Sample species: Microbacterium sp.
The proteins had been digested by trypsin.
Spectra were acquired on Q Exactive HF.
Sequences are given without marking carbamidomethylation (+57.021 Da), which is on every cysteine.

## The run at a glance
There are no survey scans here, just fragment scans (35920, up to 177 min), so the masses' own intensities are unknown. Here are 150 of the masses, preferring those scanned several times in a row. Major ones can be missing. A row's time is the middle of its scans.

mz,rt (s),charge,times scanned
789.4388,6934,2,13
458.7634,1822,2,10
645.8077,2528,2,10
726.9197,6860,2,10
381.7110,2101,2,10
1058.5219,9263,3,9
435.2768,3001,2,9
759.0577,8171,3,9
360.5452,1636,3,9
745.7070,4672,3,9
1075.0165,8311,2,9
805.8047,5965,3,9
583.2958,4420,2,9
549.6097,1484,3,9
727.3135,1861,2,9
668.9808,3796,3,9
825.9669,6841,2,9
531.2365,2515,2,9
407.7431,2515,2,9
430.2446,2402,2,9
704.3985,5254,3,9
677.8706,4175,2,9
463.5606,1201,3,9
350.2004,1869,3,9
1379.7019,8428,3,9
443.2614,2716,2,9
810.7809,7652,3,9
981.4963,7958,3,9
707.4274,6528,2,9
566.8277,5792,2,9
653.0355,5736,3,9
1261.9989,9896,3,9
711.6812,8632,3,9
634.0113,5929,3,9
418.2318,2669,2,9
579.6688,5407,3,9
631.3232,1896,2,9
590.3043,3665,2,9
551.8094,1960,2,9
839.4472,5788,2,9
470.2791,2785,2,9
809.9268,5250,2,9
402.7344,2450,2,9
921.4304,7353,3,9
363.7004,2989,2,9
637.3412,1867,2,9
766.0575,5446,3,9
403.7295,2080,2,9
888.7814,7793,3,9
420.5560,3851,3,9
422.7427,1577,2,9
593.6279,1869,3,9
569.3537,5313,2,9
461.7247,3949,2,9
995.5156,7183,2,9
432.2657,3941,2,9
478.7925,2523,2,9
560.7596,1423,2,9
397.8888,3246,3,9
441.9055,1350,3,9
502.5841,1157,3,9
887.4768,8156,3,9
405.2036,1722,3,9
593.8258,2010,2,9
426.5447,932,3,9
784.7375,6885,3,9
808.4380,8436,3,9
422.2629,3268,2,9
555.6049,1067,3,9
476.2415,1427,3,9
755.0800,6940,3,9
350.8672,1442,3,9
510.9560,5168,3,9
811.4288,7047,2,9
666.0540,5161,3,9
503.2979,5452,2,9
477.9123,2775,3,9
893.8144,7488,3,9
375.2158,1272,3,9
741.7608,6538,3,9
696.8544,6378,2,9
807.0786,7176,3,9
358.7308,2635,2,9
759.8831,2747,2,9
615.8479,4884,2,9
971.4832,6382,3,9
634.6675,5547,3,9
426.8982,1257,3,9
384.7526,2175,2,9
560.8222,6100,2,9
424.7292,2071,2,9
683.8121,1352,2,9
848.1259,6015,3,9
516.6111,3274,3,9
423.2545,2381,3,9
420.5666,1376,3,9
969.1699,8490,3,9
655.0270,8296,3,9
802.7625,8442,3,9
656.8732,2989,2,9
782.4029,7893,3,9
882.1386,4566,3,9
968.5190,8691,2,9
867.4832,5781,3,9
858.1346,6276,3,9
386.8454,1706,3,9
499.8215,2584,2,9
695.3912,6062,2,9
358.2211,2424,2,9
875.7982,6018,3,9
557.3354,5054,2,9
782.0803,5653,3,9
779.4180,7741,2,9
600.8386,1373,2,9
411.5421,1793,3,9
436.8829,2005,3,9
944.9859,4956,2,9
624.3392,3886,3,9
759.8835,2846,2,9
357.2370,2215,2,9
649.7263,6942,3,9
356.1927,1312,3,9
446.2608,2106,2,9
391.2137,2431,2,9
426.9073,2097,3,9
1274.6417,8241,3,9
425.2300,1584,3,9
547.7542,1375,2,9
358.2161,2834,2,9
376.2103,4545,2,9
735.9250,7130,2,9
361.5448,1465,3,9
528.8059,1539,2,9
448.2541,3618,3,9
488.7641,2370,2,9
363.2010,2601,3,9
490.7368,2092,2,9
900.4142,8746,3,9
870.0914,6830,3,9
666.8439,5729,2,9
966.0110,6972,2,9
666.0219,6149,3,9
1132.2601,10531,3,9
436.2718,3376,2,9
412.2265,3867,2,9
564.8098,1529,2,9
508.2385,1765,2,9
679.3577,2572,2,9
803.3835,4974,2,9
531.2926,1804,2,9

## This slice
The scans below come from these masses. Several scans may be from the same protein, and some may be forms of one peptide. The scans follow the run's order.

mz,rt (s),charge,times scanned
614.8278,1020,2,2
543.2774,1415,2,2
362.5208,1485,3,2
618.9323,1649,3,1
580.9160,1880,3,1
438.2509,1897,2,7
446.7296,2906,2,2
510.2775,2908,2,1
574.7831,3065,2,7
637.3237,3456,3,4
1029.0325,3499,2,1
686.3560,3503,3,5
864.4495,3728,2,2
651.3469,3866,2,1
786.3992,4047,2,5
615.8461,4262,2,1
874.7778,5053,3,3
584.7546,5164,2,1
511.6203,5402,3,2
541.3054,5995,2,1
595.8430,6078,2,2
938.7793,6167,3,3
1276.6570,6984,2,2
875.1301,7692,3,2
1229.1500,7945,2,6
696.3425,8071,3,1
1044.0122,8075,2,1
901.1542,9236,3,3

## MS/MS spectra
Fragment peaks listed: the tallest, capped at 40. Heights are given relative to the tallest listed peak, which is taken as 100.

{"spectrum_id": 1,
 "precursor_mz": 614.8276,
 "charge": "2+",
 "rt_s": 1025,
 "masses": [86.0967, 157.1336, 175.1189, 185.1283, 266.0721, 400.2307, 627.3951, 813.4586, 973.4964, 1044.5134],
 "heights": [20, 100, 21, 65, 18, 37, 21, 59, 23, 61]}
Match: AIACGEVKPQR
Confidence in the match: very strong
Protein: Type I restriction enzyme HsdR N-terminal domain-containing protein (PWF71_01115, A0AAJ5VBS8, Microbacterium maritypicum)
What each peak is:
* 157.13 = a2
* 185.13 = b2
* 813.46 = y7
* 400.23 = y3
* 973.50 = y8
* 175.12 = y1
* 627.40 = y5
* 86.10 = L/I immonium

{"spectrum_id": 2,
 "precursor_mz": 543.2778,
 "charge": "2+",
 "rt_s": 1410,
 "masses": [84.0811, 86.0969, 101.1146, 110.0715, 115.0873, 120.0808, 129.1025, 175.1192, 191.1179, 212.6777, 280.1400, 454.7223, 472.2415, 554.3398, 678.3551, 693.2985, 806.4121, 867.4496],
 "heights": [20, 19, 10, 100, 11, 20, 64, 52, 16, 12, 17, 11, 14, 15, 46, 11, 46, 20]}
Match: AAHQFLNER
Confidence in the match: very strong
Protein: Type I restriction enzyme HsdR N-terminal domain-containing protein (PWF71_01115, A0AAJ5VBS8, Microbacterium maritypicum)
What each peak is:
* 110.07 = H immonium
* 175.12 = y1
* 678.36 = y5
* 806.41 = y6
* 120.08 = F immonium
* 86.10 = L/I immonium
* 280.14 = b3
* 472.24 = y7 2+
* 115.09 = a2

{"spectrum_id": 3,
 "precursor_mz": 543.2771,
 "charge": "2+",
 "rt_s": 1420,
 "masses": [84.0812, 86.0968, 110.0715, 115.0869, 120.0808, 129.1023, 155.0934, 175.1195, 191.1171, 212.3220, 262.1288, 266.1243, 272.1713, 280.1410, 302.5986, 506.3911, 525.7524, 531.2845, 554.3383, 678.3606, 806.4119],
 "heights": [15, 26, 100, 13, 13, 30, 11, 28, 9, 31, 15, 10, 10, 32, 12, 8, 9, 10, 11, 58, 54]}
The same precursor as scan 2 and at about the same time. Recurring here: scan 2's b3, y1, y5 and y6.
Match: AAHQFLNER
Confidence in the match: very strong
Protein: Type I restriction enzyme HsdR N-terminal domain-containing protein (PWF71_01115, A0AAJ5VBS8, Microbacterium maritypicum)
What each peak is:
* 110.07 = H immonium
* 678.36 = y5
* 806.41 = y6
* 280.14 = b3
* 175.12 = y1
* 86.10 = L/I immonium
* 262.13 = b3-H2O
* 115.09 = a2
* 120.08 = F immonium
* 531.28 = y4
* 266.12 = int HQ

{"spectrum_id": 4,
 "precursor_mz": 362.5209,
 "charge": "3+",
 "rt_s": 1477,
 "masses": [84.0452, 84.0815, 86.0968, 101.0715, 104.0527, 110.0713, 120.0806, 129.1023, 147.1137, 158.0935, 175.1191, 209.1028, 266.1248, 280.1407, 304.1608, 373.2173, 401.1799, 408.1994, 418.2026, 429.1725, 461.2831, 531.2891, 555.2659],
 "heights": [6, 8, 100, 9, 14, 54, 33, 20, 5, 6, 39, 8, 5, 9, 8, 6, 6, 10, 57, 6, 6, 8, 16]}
Same neutral mass as scan 3, at another charge. Shared peaks include that scan's b3, y1 and y4.
Match: AAHQFLNER
Confidence in the match: very strong
Protein: Type I restriction enzyme HsdR N-terminal domain-containing protein (PWF71_01115, A0AAJ5VBS8, Microbacterium maritypicum)
What each peak is:
* 86.10 = L/I immonium
* 418.20 = y3
* 110.07 = H immonium
* 175.12 = y1
* 120.08 = F immonium
* 555.27 = b5
* 408.20 = b4
* 280.14 = b3
* 101.07 = Q immonium
* 209.10 = int AH
* 304.16 = y2
* 531.29 = y4
* 158.09 = y1-NH3
* 84.05 = E-H2O immonium
* 401.18 = y3-NH3
* 266.12 = int HQ

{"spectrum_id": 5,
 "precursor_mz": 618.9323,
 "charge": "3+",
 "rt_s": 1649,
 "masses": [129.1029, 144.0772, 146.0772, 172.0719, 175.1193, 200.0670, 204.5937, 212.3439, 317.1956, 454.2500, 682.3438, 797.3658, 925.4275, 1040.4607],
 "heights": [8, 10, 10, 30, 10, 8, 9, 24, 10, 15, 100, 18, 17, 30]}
Match: NGSGNGADAADGADPMHAAR
Confidence in the match: strong
Protein: Porphobilinogen deaminase (hemC1, A0A4Y4B9M8, Microbacterium maritypicum)
What each peak is:
* 682.34 = y6
* 172.07 = b2
* 1040.46 = y10
* 797.37 = y7
* 925.43 = y9
* 454.25 = y4
* 144.08 = a2
* 175.12 = y1
* 317.20 = y3

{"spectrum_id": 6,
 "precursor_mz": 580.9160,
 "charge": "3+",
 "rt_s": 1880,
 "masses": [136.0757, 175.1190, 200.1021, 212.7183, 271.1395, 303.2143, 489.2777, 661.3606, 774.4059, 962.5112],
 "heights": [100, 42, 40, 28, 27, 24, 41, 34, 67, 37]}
Match: QDSNDEDYGDLGEKR
Confidence in the match: strong
Protein: Uncharacterized protein (NMQ05_00975, A0ACD4B6P5, Microbacterium maritypicum)
What each peak is:
* 136.08 = Y immonium
* 774.41 = y7
* 175.12 = y1
* 489.28 = y4
* 303.21 = y2

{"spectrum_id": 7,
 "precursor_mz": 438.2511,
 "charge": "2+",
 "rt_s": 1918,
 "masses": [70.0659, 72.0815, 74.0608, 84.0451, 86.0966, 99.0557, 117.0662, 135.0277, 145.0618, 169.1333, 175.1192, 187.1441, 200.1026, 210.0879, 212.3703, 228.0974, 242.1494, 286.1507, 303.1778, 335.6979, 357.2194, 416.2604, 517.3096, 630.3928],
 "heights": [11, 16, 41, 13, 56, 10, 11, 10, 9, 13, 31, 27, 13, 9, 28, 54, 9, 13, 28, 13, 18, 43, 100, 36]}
Match: GSTLTLQR
Confidence in the match: very strong
Protein: ABC transporter substrate-binding protein (PWF71_17410, A0AAJ5VBA7, Microbacterium maritypicum)
What each peak is:
* 517.31 = y4
* 86.10 = L/I immonium
* 228.10 = b3-H2O
* 416.26 = y3
* 74.06 = T immonium
* 630.39 = y5
* 175.12 = y1
* 303.18 = y2
* 357.22 = y6-H2O 2+
* 286.15 = y2-NH3
* 84.05 = Q-NH3 immonium
* 117.07 = a2
* 145.06 = b2
* 242.15 = int LQ

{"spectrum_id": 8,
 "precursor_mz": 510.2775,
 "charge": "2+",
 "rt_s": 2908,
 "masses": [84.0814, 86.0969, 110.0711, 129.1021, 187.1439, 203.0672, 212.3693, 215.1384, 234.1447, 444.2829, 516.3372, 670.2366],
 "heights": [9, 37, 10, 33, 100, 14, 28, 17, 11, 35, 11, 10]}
Match: TLETMPLSK
Confidence in the match: strong
Protein: 2-oxoisovalerate dehydrogenase subunit beta (F6W70_00385, A0A4Y4B4M5, Microbacterium maritypicum)
What each peak is:
* 187.14 = a2
* 86.10 = L/I immonium
* 444.28 = y4
* 129.10 = y1-H2O
* 215.14 = b2
* 234.14 = y2
* 84.08 = K-NH3 immonium

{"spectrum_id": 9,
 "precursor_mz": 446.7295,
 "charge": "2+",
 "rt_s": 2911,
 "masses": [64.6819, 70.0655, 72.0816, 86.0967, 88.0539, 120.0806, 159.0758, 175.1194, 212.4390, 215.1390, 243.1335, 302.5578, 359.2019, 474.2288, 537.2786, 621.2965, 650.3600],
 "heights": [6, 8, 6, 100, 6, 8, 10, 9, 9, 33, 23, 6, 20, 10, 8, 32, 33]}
Match: ASLFDSPR
Confidence in the match: very strong
Protein: DUF445 domain-containing protein (PWF71_12275, A0AAJ5SLR3, Microbacterium maritypicum)
What each peak is:
* 86.10 = L/I immonium
* 359.20 = y3
* 474.23 = y4
* 159.08 = b2
* 175.12 = y1
* 120.08 = F immonium
* 70.07 = P immonium

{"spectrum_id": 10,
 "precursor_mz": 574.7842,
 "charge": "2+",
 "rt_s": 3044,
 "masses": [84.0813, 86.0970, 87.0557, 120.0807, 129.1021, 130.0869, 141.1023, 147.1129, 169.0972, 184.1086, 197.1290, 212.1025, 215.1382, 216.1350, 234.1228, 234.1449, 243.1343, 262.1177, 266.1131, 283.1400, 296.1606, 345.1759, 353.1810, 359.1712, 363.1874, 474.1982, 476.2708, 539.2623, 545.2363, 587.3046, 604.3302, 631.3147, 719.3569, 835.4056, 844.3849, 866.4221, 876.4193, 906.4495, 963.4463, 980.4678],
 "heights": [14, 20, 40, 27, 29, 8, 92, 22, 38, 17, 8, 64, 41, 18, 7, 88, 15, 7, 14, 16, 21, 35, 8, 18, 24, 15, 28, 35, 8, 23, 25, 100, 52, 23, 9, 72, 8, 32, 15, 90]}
Match: APNFDQLESK
Confidence in the match: very strong
Protein: F0F1 ATP synthase subunit beta (atpD, A0ACD4B2A3, Microbacterium maritypicum)
What each peak is:
* 141.10 = a2
* 980.47 = y8
* 234.14 = y2
* 866.42 = y7
* 212.10 = int PN
* 719.36 = y6
* 215.14 = int LE-CO
* 87.06 = N immonium
* 169.10 = b2
* 539.26 = y9 2+
* 345.18 = y3-H2O
* 129.10 = y1-H2O
* 476.27 = y4
* 120.08 = F immonium
* 604.33 = y5
* 363.19 = y3
* 587.30 = y5-NH3
* 147.11 = y1
* 86.10 = L/I immonium
* 359.17 = int PNF
* 216.14 = y2-H2O
* 184.11 = int PN-CO
* 283.14 = b3
* 243.13 = int LE
* 963.45 = y8-NH3
* 474.20 = int PNFD
* 266.11 = b3-NH3
* 84.08 = K-NH3 immonium
* 545.24 = b5
* 130.09 = y1-NH3
* 262.12 = int NF
* 234.12 = int NF-CO

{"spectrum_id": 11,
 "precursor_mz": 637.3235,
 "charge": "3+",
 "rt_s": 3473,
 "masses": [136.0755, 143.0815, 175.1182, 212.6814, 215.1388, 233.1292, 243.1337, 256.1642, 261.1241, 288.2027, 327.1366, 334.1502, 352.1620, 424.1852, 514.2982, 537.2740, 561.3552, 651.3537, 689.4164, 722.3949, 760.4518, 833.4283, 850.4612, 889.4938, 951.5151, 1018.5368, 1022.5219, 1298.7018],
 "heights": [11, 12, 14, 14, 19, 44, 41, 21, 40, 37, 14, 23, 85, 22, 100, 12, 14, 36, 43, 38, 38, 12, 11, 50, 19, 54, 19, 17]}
Match: DVHPYYIATQAHPELR
Confidence in the match: very strong
Protein: CTP synthase (NMQ05_06785, A0ACD4B9K5, Microbacterium maritypicum)
What each peak is:
* 514.30 = y4
* 352.16 = b3
* 233.13 = int PY-CO
* 243.13 = int EL
* 261.12 = int PY
* 722.39 = y6
* 288.20 = y2
* 651.35 = y5
* 334.15 = b3-H2O
* 424.19 = int PYY
* 1022.52 = y9
* 215.14 = int EL-CO
* 951.52 = y8
* 1298.70 = y11
* 175.12 = y1
* 327.14 = int YY
* 537.27 = int PYYI
* 833.43 = y7-NH3
* 136.08 = Y immonium
* 850.46 = y7

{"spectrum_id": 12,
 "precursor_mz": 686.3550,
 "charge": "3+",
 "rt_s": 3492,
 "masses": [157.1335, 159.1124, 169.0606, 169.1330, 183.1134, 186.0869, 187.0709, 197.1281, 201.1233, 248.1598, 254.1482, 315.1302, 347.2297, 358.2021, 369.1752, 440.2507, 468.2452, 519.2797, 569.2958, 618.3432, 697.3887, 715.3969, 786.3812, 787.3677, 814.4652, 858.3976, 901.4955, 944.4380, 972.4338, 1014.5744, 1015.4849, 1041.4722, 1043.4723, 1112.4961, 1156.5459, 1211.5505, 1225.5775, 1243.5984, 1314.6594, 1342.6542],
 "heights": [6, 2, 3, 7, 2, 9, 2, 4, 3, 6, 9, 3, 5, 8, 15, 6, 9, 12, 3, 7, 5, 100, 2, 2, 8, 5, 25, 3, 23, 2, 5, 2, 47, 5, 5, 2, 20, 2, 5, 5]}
Match: GQEVRDTGEAISVPVGDVTK
Confidence in the match: very strong
Protein: F0F1 ATP synthase subunit beta (atpD, A0ACD4B2A3, Microbacterium maritypicum)
What each peak is:
* 715.40 = y7
* 1043.47 = b10
* 901.50 = y9
* 972.43 = b9
* 1225.58 = b12-H2O
* 369.18 = int PVGD
* 519.28 = y5
* 468.25 = int PVGDV
* 186.09 = b2
* 254.15 = int PVG
* 814.47 = y8
* 358.20 = y7 2+
* 618.34 = y6
* 169.13 = int VP-CO
* 248.16 = y2
* 1156.55 = b11
* 1314.66 = a13
* 1015.48 = a10
* 697.39 = y7-H2O
* 1342.65 = b13
* 347.23 = y3
* 197.13 = int VP
* 169.06 = b2-NH3
* 569.30 = int PVGDVT
* 201.12 = int IS
* 315.13 = b3
* 944.44 = a9
* 1014.57 = y10
* 187.07 = int GE
* 786.38 = b7
* 183.11 = int IS-H2O
* 1243.60 = b12

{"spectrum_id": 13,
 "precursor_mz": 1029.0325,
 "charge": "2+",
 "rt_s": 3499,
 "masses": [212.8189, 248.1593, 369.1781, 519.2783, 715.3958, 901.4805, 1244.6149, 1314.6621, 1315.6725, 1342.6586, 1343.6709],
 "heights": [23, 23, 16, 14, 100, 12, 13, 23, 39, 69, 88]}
Same neutral mass as scan 12, at another charge and at about the same time. Recurring here: scan 12's b13, y2, y5 and y7.
Match: GQEVRDTGEAISVPVGDVTK
Confidence in the match: weak
Protein: F0F1 ATP synthase subunit beta (atpD, A0ACD4B2A3, Microbacterium maritypicum), if the peptide is right
What each peak is:
* 715.40 = y7
* 1343.67 = b13 13C
* 1342.66 = b13
* 1314.66 = a13
* 248.16 = y2
* 369.18 = int PVGD
* 519.28 = y5

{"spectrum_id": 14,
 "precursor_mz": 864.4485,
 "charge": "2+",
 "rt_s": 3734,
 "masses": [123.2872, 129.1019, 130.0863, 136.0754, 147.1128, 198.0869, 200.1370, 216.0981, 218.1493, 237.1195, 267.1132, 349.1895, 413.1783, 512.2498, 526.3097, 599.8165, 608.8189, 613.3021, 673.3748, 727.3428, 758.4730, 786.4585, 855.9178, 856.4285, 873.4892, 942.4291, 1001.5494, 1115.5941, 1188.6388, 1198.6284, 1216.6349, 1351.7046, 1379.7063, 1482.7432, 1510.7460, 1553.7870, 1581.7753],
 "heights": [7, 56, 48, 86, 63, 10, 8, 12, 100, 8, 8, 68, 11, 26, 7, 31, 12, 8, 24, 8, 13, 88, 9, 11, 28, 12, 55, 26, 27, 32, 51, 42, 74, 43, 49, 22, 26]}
Match: RIQQFLSQNTYMAK
Confidence in the match: very strong
Protein: F0F1 ATP synthase subunit beta (atpD, A0ACD4B2A3, Microbacterium maritypicum)
What each peak is:
* 218.15 = y2
* 786.46 = b6
* 136.08 = Y immonium
* 1379.71 = b11
* 349.19 = y3
* 147.11 = y1
* 129.10 = y1-H2O
* 1001.55 = b8
* 1216.63 = b10
* 1510.75 = b12
* 130.09 = y1-NH3
* 1482.74 = a12
* 1351.70 = a11
* 1198.63 = b10-H2O
* 599.82 = b10-H2O 2+
* 873.49 = b7
* 1188.64 = a10
* 1581.78 = b13
* 1115.59 = b9
* 512.25 = y4
* 673.37 = b5
* 1553.79 = y13-H2O
* 608.82 = b10 2+
* 216.10 = int SQ
* 942.43 = y8
* 198.09 = int SQ-H2O
* 200.14 = y2-H2O
* 613.30 = y5
* 727.34 = y6
* 526.31 = b4

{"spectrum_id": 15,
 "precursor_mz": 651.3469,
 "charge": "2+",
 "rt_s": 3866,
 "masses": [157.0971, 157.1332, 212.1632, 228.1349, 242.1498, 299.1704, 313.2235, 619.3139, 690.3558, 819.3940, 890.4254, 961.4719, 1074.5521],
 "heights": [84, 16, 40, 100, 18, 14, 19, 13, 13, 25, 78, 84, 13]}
Match: VGALAAEAWNTAK
Confidence in the match: very strong
Protein: DUF445 domain-containing protein (PWF71_12275, A0AAJ5SLR3, Microbacterium maritypicum)
What each peak is:
* 228.13 = b3
* 157.10 = b2
* 961.47 = y9
* 890.43 = y8
* 819.39 = y7
* 242.15 = int GAL
* 1074.55 = y10
* 619.31 = y5
* 690.36 = y6

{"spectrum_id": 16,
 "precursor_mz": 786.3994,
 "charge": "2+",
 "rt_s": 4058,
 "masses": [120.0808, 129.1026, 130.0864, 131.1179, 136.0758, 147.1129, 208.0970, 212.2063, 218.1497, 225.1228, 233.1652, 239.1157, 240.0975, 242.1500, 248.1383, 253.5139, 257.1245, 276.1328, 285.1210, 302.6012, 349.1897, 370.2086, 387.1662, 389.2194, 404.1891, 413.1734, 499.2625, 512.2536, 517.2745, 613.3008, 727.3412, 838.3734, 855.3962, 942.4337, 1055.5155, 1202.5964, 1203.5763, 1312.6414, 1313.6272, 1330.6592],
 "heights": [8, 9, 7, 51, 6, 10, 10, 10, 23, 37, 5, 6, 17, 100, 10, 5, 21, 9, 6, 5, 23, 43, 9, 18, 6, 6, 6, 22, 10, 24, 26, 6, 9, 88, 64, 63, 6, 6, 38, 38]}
Against scan 14, the neutral mass is about 156.10 Da lighter. The peaks in common include scan 14's y1, y2, y3, y4, y5, y6 and y8. Shifted by that mass: that scan's b4 to 370.21 (b3 here), b5 to 517.27 (b4 here).
Match: IQQFLSQNTYMAK
Confidence in the match: very strong
Protein: F0F1 ATP synthase subunit beta (atpD, A0ACD4B2A3, Microbacterium maritypicum)
What each peak is:
* 242.15 = b2
* 942.43 = y8
* 1055.52 = y9
* 1202.60 = y10
* 370.21 = b3
* 1313.63 = y11-NH3
* 225.12 = b2-NH3
* 727.34 = y6
* 613.30 = y5
* 349.19 = y3
* 218.15 = y2
* 512.25 = y4
* 257.12 = int QQ
* 389.22 = int QFL
* 147.11 = y1
* 517.27 = b4
* 248.14 = int QF-CO
* 129.10 = y1-H2O
* 855.40 = y7
* 276.13 = int QF
* 120.08 = F immonium
* 130.09 = y1-NH3
* 499.26 = b4-H2O
* 136.08 = Y immonium
* 838.37 = y7-NH3
* 1312.64 = y11-H2O
* 404.19 = int QQF

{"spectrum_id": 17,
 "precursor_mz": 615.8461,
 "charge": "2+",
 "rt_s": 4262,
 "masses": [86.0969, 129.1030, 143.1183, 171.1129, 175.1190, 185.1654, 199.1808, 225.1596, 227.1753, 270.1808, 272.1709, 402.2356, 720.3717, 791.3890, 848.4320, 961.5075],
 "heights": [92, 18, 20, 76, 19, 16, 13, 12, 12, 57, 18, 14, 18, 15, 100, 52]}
Match: VAVIGAFATEPR
Confidence in the match: very strong
Protein: Exo-alpha-(1->6)-L-arabinopyranosidase (MLI01_27100, A0A4Y4B7H8, Microbacterium maritypicum)
What each peak is:
* 848.43 = y8
* 86.10 = L/I immonium
* 171.11 = b2
* 270.18 = b3
* 961.51 = y9
* 143.12 = a2
* 175.12 = y1
* 720.37 = y6
* 272.17 = y2

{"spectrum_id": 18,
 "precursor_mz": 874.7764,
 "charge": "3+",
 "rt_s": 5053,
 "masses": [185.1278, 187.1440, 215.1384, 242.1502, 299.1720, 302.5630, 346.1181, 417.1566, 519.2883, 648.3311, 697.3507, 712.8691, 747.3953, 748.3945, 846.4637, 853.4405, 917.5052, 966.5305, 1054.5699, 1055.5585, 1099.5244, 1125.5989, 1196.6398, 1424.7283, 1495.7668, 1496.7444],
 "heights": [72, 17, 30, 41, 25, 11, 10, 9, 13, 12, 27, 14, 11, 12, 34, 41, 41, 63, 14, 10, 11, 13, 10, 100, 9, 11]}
Match: AILQGLDAGCQAPMAAHAVVEGSSIR
Confidence in the match: strong
Protein: Porphobilinogen deaminase (hemC1, A0A4Y4B9M8, Microbacterium maritypicum)
What each peak is:
* 1424.73 = y14
* 185.13 = b2
* 242.15 = int LQ
* 917.51 = y9
* 846.46 = y8
* 299.17 = int LQG
* 712.87 = y14 2+
* 1054.57 = y10
* 1125.60 = y11
* 519.29 = y5
* 648.33 = y6
* 748.39 = y15 2+
* 747.40 = y7
* 1196.64 = y12
* 346.12 = int GCQ
* 1495.77 = y15
* 417.16 = int AGCQ

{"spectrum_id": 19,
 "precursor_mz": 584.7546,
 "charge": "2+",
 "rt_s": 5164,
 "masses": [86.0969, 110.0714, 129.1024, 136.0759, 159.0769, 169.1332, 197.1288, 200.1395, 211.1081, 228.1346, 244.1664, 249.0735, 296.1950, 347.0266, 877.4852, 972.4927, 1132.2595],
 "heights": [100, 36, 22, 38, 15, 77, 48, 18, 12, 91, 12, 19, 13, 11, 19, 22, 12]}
Match: ASELFDVSADD
Confidence in the match: weak
Protein: CTP synthase (NMQ05_06785, A0ACD4B9K5, Microbacterium maritypicum), if the peptide is right
What each peak is:
* 86.10 = L/I immonium
* 249.07 = y2
* 159.08 = b2

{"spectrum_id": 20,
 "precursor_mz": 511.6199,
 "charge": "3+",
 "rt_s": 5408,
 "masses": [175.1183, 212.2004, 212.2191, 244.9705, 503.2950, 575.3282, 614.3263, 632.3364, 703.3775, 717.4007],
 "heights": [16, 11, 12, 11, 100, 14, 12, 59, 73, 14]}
Match: LGLYQAALAEGSLAR
Confidence in the match: strong
Protein: CTP synthase (NMQ05_06785, A0ACD4B9K5, Microbacterium maritypicum)
What each peak is:
* 503.30 = y5
* 703.38 = y7
* 632.34 = y6
* 175.12 = y1
* 717.40 = b7
* 575.33 = b5
* 614.33 = y6-H2O

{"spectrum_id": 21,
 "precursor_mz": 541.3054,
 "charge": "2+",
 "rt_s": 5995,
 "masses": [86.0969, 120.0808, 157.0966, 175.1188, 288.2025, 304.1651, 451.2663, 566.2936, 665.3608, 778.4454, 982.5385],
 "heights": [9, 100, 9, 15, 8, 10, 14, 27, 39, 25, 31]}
Match: VGFLVDYLR
Confidence in the match: very strong
Protein: NH(3)-dependent NAD(+) synthetase (nadE, A0AAJ6APX8, Microbacterium maritypicum)
What each peak is:
* 120.08 = F immonium
* 665.36 = y5
* 982.54 = y8
* 566.29 = y4
* 778.45 = y6
* 175.12 = y1
* 451.27 = y3
* 304.17 = b3
* 86.10 = L/I immonium
* 157.10 = b2
* 288.20 = y2

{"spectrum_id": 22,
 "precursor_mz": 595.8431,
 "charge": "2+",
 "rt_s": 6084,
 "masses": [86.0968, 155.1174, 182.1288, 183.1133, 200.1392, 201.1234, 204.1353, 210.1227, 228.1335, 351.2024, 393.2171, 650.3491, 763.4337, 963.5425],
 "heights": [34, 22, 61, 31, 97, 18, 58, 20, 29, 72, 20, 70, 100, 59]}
Match: QVTVLGEIFGK
Confidence in the match: very strong
Protein: ABC transporter substrate-binding protein (F6W70_13110, A0AAD3X151, Microbacterium maritypicum)
What each peak is:
* 763.43 = y7
* 200.14 = a2
* 351.20 = y3
* 650.35 = y6
* 963.54 = y9
* 204.14 = y2
* 86.10 = L/I immonium
* 183.11 = int VT-H2O
* 228.13 = b2
* 210.12 = b2-H2O
* 201.12 = int VT

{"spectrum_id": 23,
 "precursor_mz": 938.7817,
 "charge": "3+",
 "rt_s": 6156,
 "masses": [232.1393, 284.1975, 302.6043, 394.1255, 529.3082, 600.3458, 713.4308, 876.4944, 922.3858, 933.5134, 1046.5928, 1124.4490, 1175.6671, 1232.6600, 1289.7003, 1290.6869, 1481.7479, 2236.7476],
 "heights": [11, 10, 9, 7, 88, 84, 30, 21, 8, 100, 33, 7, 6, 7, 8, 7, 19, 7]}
Match: AAYDDADTVMAVNTSGGEIGYLAPTVGR
Confidence in the match: strong
Protein: ABC transporter substrate-binding protein (F6W70_13110, A0AAD3X151, Microbacterium maritypicum)
What each peak is:
* 933.51 = y9
* 529.31 = y5
* 600.35 = y6
* 1046.59 = y10
* 713.43 = y7
* 876.49 = y8
* 232.14 = y2
* 1289.70 = y13
* 922.39 = b9
* 394.13 = int YDD
* 1124.45 = b11
* 1232.66 = y12

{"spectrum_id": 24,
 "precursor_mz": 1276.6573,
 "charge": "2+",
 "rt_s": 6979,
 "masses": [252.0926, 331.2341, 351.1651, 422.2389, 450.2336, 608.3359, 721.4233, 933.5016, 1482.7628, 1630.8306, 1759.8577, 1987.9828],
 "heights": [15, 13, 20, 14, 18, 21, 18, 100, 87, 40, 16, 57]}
Match: VNGPVVDIEFPHDSIPDIYNALK
Confidence in the match: weak
Protein: F0F1 ATP synthase subunit beta (atpD, A0ACD4B2A3, Microbacterium maritypicum), if the peptide is right
What each peak is:
* 933.50 = y8
* 1482.76 = y13
* 608.34 = y5
* 351.17 = b4-NH3
* 721.42 = y6
* 450.23 = b5-NH3
* 331.23 = y3

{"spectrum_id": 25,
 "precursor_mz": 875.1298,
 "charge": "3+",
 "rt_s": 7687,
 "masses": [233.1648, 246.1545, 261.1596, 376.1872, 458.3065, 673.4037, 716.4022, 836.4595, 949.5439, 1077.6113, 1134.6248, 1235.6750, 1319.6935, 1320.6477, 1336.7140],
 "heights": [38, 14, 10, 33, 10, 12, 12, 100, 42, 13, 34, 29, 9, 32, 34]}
Match: FLDINLSEAANVTTGQIYSQVIAR
Confidence in the match: very strong
Protein: CTP synthase (NMQ05_06785, A0ACD4B9K5, Microbacterium maritypicum)
What each peak is:
* 836.46 = y7
* 949.54 = y8
* 233.16 = a2
* 1134.62 = y10
* 1336.71 = y12
* 376.19 = b3
* 1235.68 = y11
* 246.15 = y2
* 1077.61 = y9
* 673.40 = y6
* 716.40 = b6
* 261.16 = b2
* 458.31 = y4
* 1319.69 = y12-NH3

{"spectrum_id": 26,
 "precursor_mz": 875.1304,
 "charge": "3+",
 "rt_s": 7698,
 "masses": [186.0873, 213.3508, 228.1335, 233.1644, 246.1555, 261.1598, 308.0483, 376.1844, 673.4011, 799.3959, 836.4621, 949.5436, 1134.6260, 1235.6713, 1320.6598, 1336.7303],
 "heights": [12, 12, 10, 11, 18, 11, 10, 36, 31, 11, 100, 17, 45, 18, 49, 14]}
The same precursor as scan 25 and at about the same time. Recurring here: that scan's b3, y2, y6, y7, y8, y10, y11 and y12.
Match: FLDINLSEAANVTTGQIYSQVIAR
Confidence in the match: strong
Protein: CTP synthase (NMQ05_06785, A0ACD4B9K5, Microbacterium maritypicum)
What each peak is:
* 836.46 = y7
* 1134.63 = y10
* 376.18 = b3
* 673.40 = y6
* 1235.67 = y11
* 246.16 = y2
* 949.54 = y8
* 1336.73 = y12
* 186.09 = int AN
* 233.16 = a2
* 261.16 = b2
* 228.13 = int IN

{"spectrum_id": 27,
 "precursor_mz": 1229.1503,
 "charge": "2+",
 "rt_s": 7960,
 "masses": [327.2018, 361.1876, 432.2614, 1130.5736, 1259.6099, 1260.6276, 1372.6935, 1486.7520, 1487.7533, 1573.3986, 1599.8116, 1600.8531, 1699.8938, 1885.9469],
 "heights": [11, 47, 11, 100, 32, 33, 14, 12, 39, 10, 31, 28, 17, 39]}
Match: VFNVIGEVLNLEPGETIEVTER
Confidence in the match: strong
Protein: F0F1 ATP synthase subunit beta (atpD, A0ACD4B2A3, Microbacterium maritypicum)
What each peak is:
* 1130.57 = y10
* 361.19 = b3
* 1259.61 = y11
* 1599.81 = y14
* 1372.69 = y12
* 1486.75 = y13
* 327.20 = int NVI

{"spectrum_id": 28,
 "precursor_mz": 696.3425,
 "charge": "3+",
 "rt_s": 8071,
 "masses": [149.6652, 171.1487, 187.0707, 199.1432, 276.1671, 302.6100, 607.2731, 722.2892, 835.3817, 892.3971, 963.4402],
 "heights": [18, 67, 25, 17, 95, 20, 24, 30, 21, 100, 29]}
Match: ADAPEELLTALAGLDDTDTR
Confidence in the match: strong
Protein: a variant or close relative of Porphobilinogen deaminase (hemC1, A0A4Y4B9M8, Microbacterium maritypicum)
What each peak is:
* 892.40 = y8
* 276.17 = y2
* 722.29 = y6
* 963.44 = y9
* 187.07 = b2
* 607.27 = y5
* 835.38 = y7

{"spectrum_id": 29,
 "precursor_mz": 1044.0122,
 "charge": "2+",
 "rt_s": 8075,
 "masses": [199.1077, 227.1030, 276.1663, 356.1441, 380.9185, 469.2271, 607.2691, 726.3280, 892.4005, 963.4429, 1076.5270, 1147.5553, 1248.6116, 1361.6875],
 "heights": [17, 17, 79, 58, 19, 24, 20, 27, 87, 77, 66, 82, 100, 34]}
The same neutral mass as scan 28, in a different charge state and at about the same time. Shared peaks include scan 28's y2, y5, y8 and y9.
Match: ADAPEELLTALAGLDDTDTR
Confidence in the match: strong
Protein: a variant or close relative of Porphobilinogen deaminase (hemC1, A0A4Y4B9M8, Microbacterium maritypicum)
What each peak is:
* 1248.61 = y12
* 892.40 = y8
* 1147.56 = y11
* 276.17 = y2
* 963.44 = y9
* 1076.53 = y10
* 356.14 = int PEE
* 1361.69 = y13
* 726.33 = b7
* 469.23 = int PEEL
* 607.27 = y5
* 227.10 = int PE
* 199.11 = int PE-CO

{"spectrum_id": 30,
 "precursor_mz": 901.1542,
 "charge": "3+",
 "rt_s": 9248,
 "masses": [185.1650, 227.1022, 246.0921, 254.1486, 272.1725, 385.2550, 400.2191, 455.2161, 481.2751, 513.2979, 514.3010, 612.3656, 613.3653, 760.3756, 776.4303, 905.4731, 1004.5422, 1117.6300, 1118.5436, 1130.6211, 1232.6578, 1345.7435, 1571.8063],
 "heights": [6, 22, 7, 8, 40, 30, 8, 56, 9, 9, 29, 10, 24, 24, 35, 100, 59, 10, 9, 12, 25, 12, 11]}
Match: LSAAGLVFSGLNPELDLVEYVELPR
Confidence in the match: very strong
Protein: CTP synthase (NMQ05_06785, A0ACD4B9K5, Microbacterium maritypicum)
What each peak is:
* 905.47 = y7
* 1004.54 = y8
* 455.22 = int PELD
* 272.17 = y2
* 776.43 = y6
* 385.26 = y3
* 514.30 = y4
* 1232.66 = y10
* 613.37 = y5
* 227.10 = int PE
* 1130.62 = b12
* 1345.74 = y11
* 1571.81 = y13
* 612.37 = b7
* 1117.63 = y9
* 513.30 = b6
* 400.22 = b5
* 254.15 = b3-H2O

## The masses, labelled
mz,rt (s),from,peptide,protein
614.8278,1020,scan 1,AIACGEVKPQR,Type I restriction enzyme HsdR N-terminal domain-containing protein (A0AAJ5VBS8)
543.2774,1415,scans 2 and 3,AAHQFLNER,Type I restriction enzyme HsdR N-terminal domain-containing protein (A0AAJ5VBS8)
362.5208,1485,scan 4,AAHQFLNER,Type I restriction enzyme HsdR N-terminal domain-containing protein (A0AAJ5VBS8)
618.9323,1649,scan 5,NGSGNGADAADGADPMHAAR,hemC1
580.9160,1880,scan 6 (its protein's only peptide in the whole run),QDSNDEDYGDLGEKR,Uncharacterized protein (A0ACD4B6P5) (rests on one peptide)
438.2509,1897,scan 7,GSTLTLQR,ABC transporter substrate-binding protein (A0AAJ5VBA7)
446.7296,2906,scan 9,ASLFDSPR,DUF445 domain-containing protein (A0AAJ5SLR3)
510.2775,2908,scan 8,TLETMPLSK,2-oxoisovalerate dehydrogenase subunit beta (A0A4Y4B4M5)
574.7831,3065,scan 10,APNFDQLESK,atpD
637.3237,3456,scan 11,DVHPYYIATQAHPELR,CTP synthase (A0ACD4B9K5)
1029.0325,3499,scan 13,GQEVRDTGEAISVPVGDVTK (uncertain),"atpD, if the peptide is right"
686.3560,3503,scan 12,GQEVRDTGEAISVPVGDVTK,atpD
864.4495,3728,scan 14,RIQQFLSQNTYMAK,atpD
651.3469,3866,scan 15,VGALAAEAWNTAK,DUF445 domain-containing protein (A0AAJ5SLR3)
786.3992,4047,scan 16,IQQFLSQNTYMAK,atpD
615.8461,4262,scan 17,VAVIGAFATEPR,Exo-alpha-(1->6)-L-arabinopyranosidase (A0A4Y4B7H8)
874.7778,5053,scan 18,AILQGLDAGCQAPMAAHAVVEGSSIR,hemC1
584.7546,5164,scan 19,ASELFDVSADD (uncertain),"CTP synthase (A0ACD4B9K5), if the peptide is right"
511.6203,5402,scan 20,LGLYQAALAEGSLAR,CTP synthase (A0ACD4B9K5)
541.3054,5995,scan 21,VGFLVDYLR,nadE
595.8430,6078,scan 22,QVTVLGEIFGK,ABC transporter substrate-binding protein (A0AAD3X151)
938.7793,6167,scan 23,AAYDDADTVMAVNTSGGEIGYLAPTVGR,ABC transporter substrate-binding protein (A0AAD3X151)
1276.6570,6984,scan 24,VNGPVVDIEFPHDSIPDIYNALK (uncertain),"atpD, if the peptide is right"
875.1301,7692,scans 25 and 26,FLDINLSEAANVTTGQIYSQVIAR,CTP synthase (A0ACD4B9K5)
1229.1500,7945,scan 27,VFNVIGEVLNLEPGETIEVTER,atpD
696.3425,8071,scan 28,ADAPEELLTALAGLDDTDTR,a variant or close relative of hemC1
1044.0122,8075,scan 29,ADAPEELLTALAGLDDTDTR,a variant or close relative of hemC1
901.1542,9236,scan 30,LSAAGLVFSGLNPELDLVEYVELPR,CTP synthase (A0ACD4B9K5)

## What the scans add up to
- Scans 1, 2, 3 and 4: 2 peptides of Type I restriction enzyme HsdR N-terminal domain-containing protein (PWF71_01115, A0AAJ5VBS8, Microbacterium maritypicum). These scans cover residues 219-227 and 281-291 of its 361 residues.
- Scans 5, 18, 28 and 29: 3 peptides of Porphobilinogen deaminase (hemC1, A0A4Y4B9M8, Microbacterium maritypicum) or of its close relatives.
- Scans 9 and 15: 2 peptides of DUF445 domain-containing protein (PWF71_12275, A0AAJ5SLR3, Microbacterium maritypicum). These scans cover residues 290-310 of its 425 residues.
- Scans 10, 12, 14, 16 and 27: 5 peptides of F0F1 ATP synthase subunit beta (atpD, A0ACD4B2A3, Microbacterium maritypicum). These scans cover residues 82-101, 104-125, 132-141 and 415-428 of its 484 residues. Scans 13 and 24 may belong here too.
- Scans 11, 20, 25, 26 and 30: 4 peptides of CTP synthase (NMQ05_06785, A0ACD4B9K5, Microbacterium maritypicum). These scans cover residues 89-112, 451-465 and 491-531 of its 564 residues. Scan 19 may belong here too.
- Scans 22 and 23: 2 peptides of ABC transporter substrate-binding protein (F6W70_13110, A0AAD3X151, Microbacterium maritypicum). These scans cover residues 159-169 and 189-216 of its 331 residues.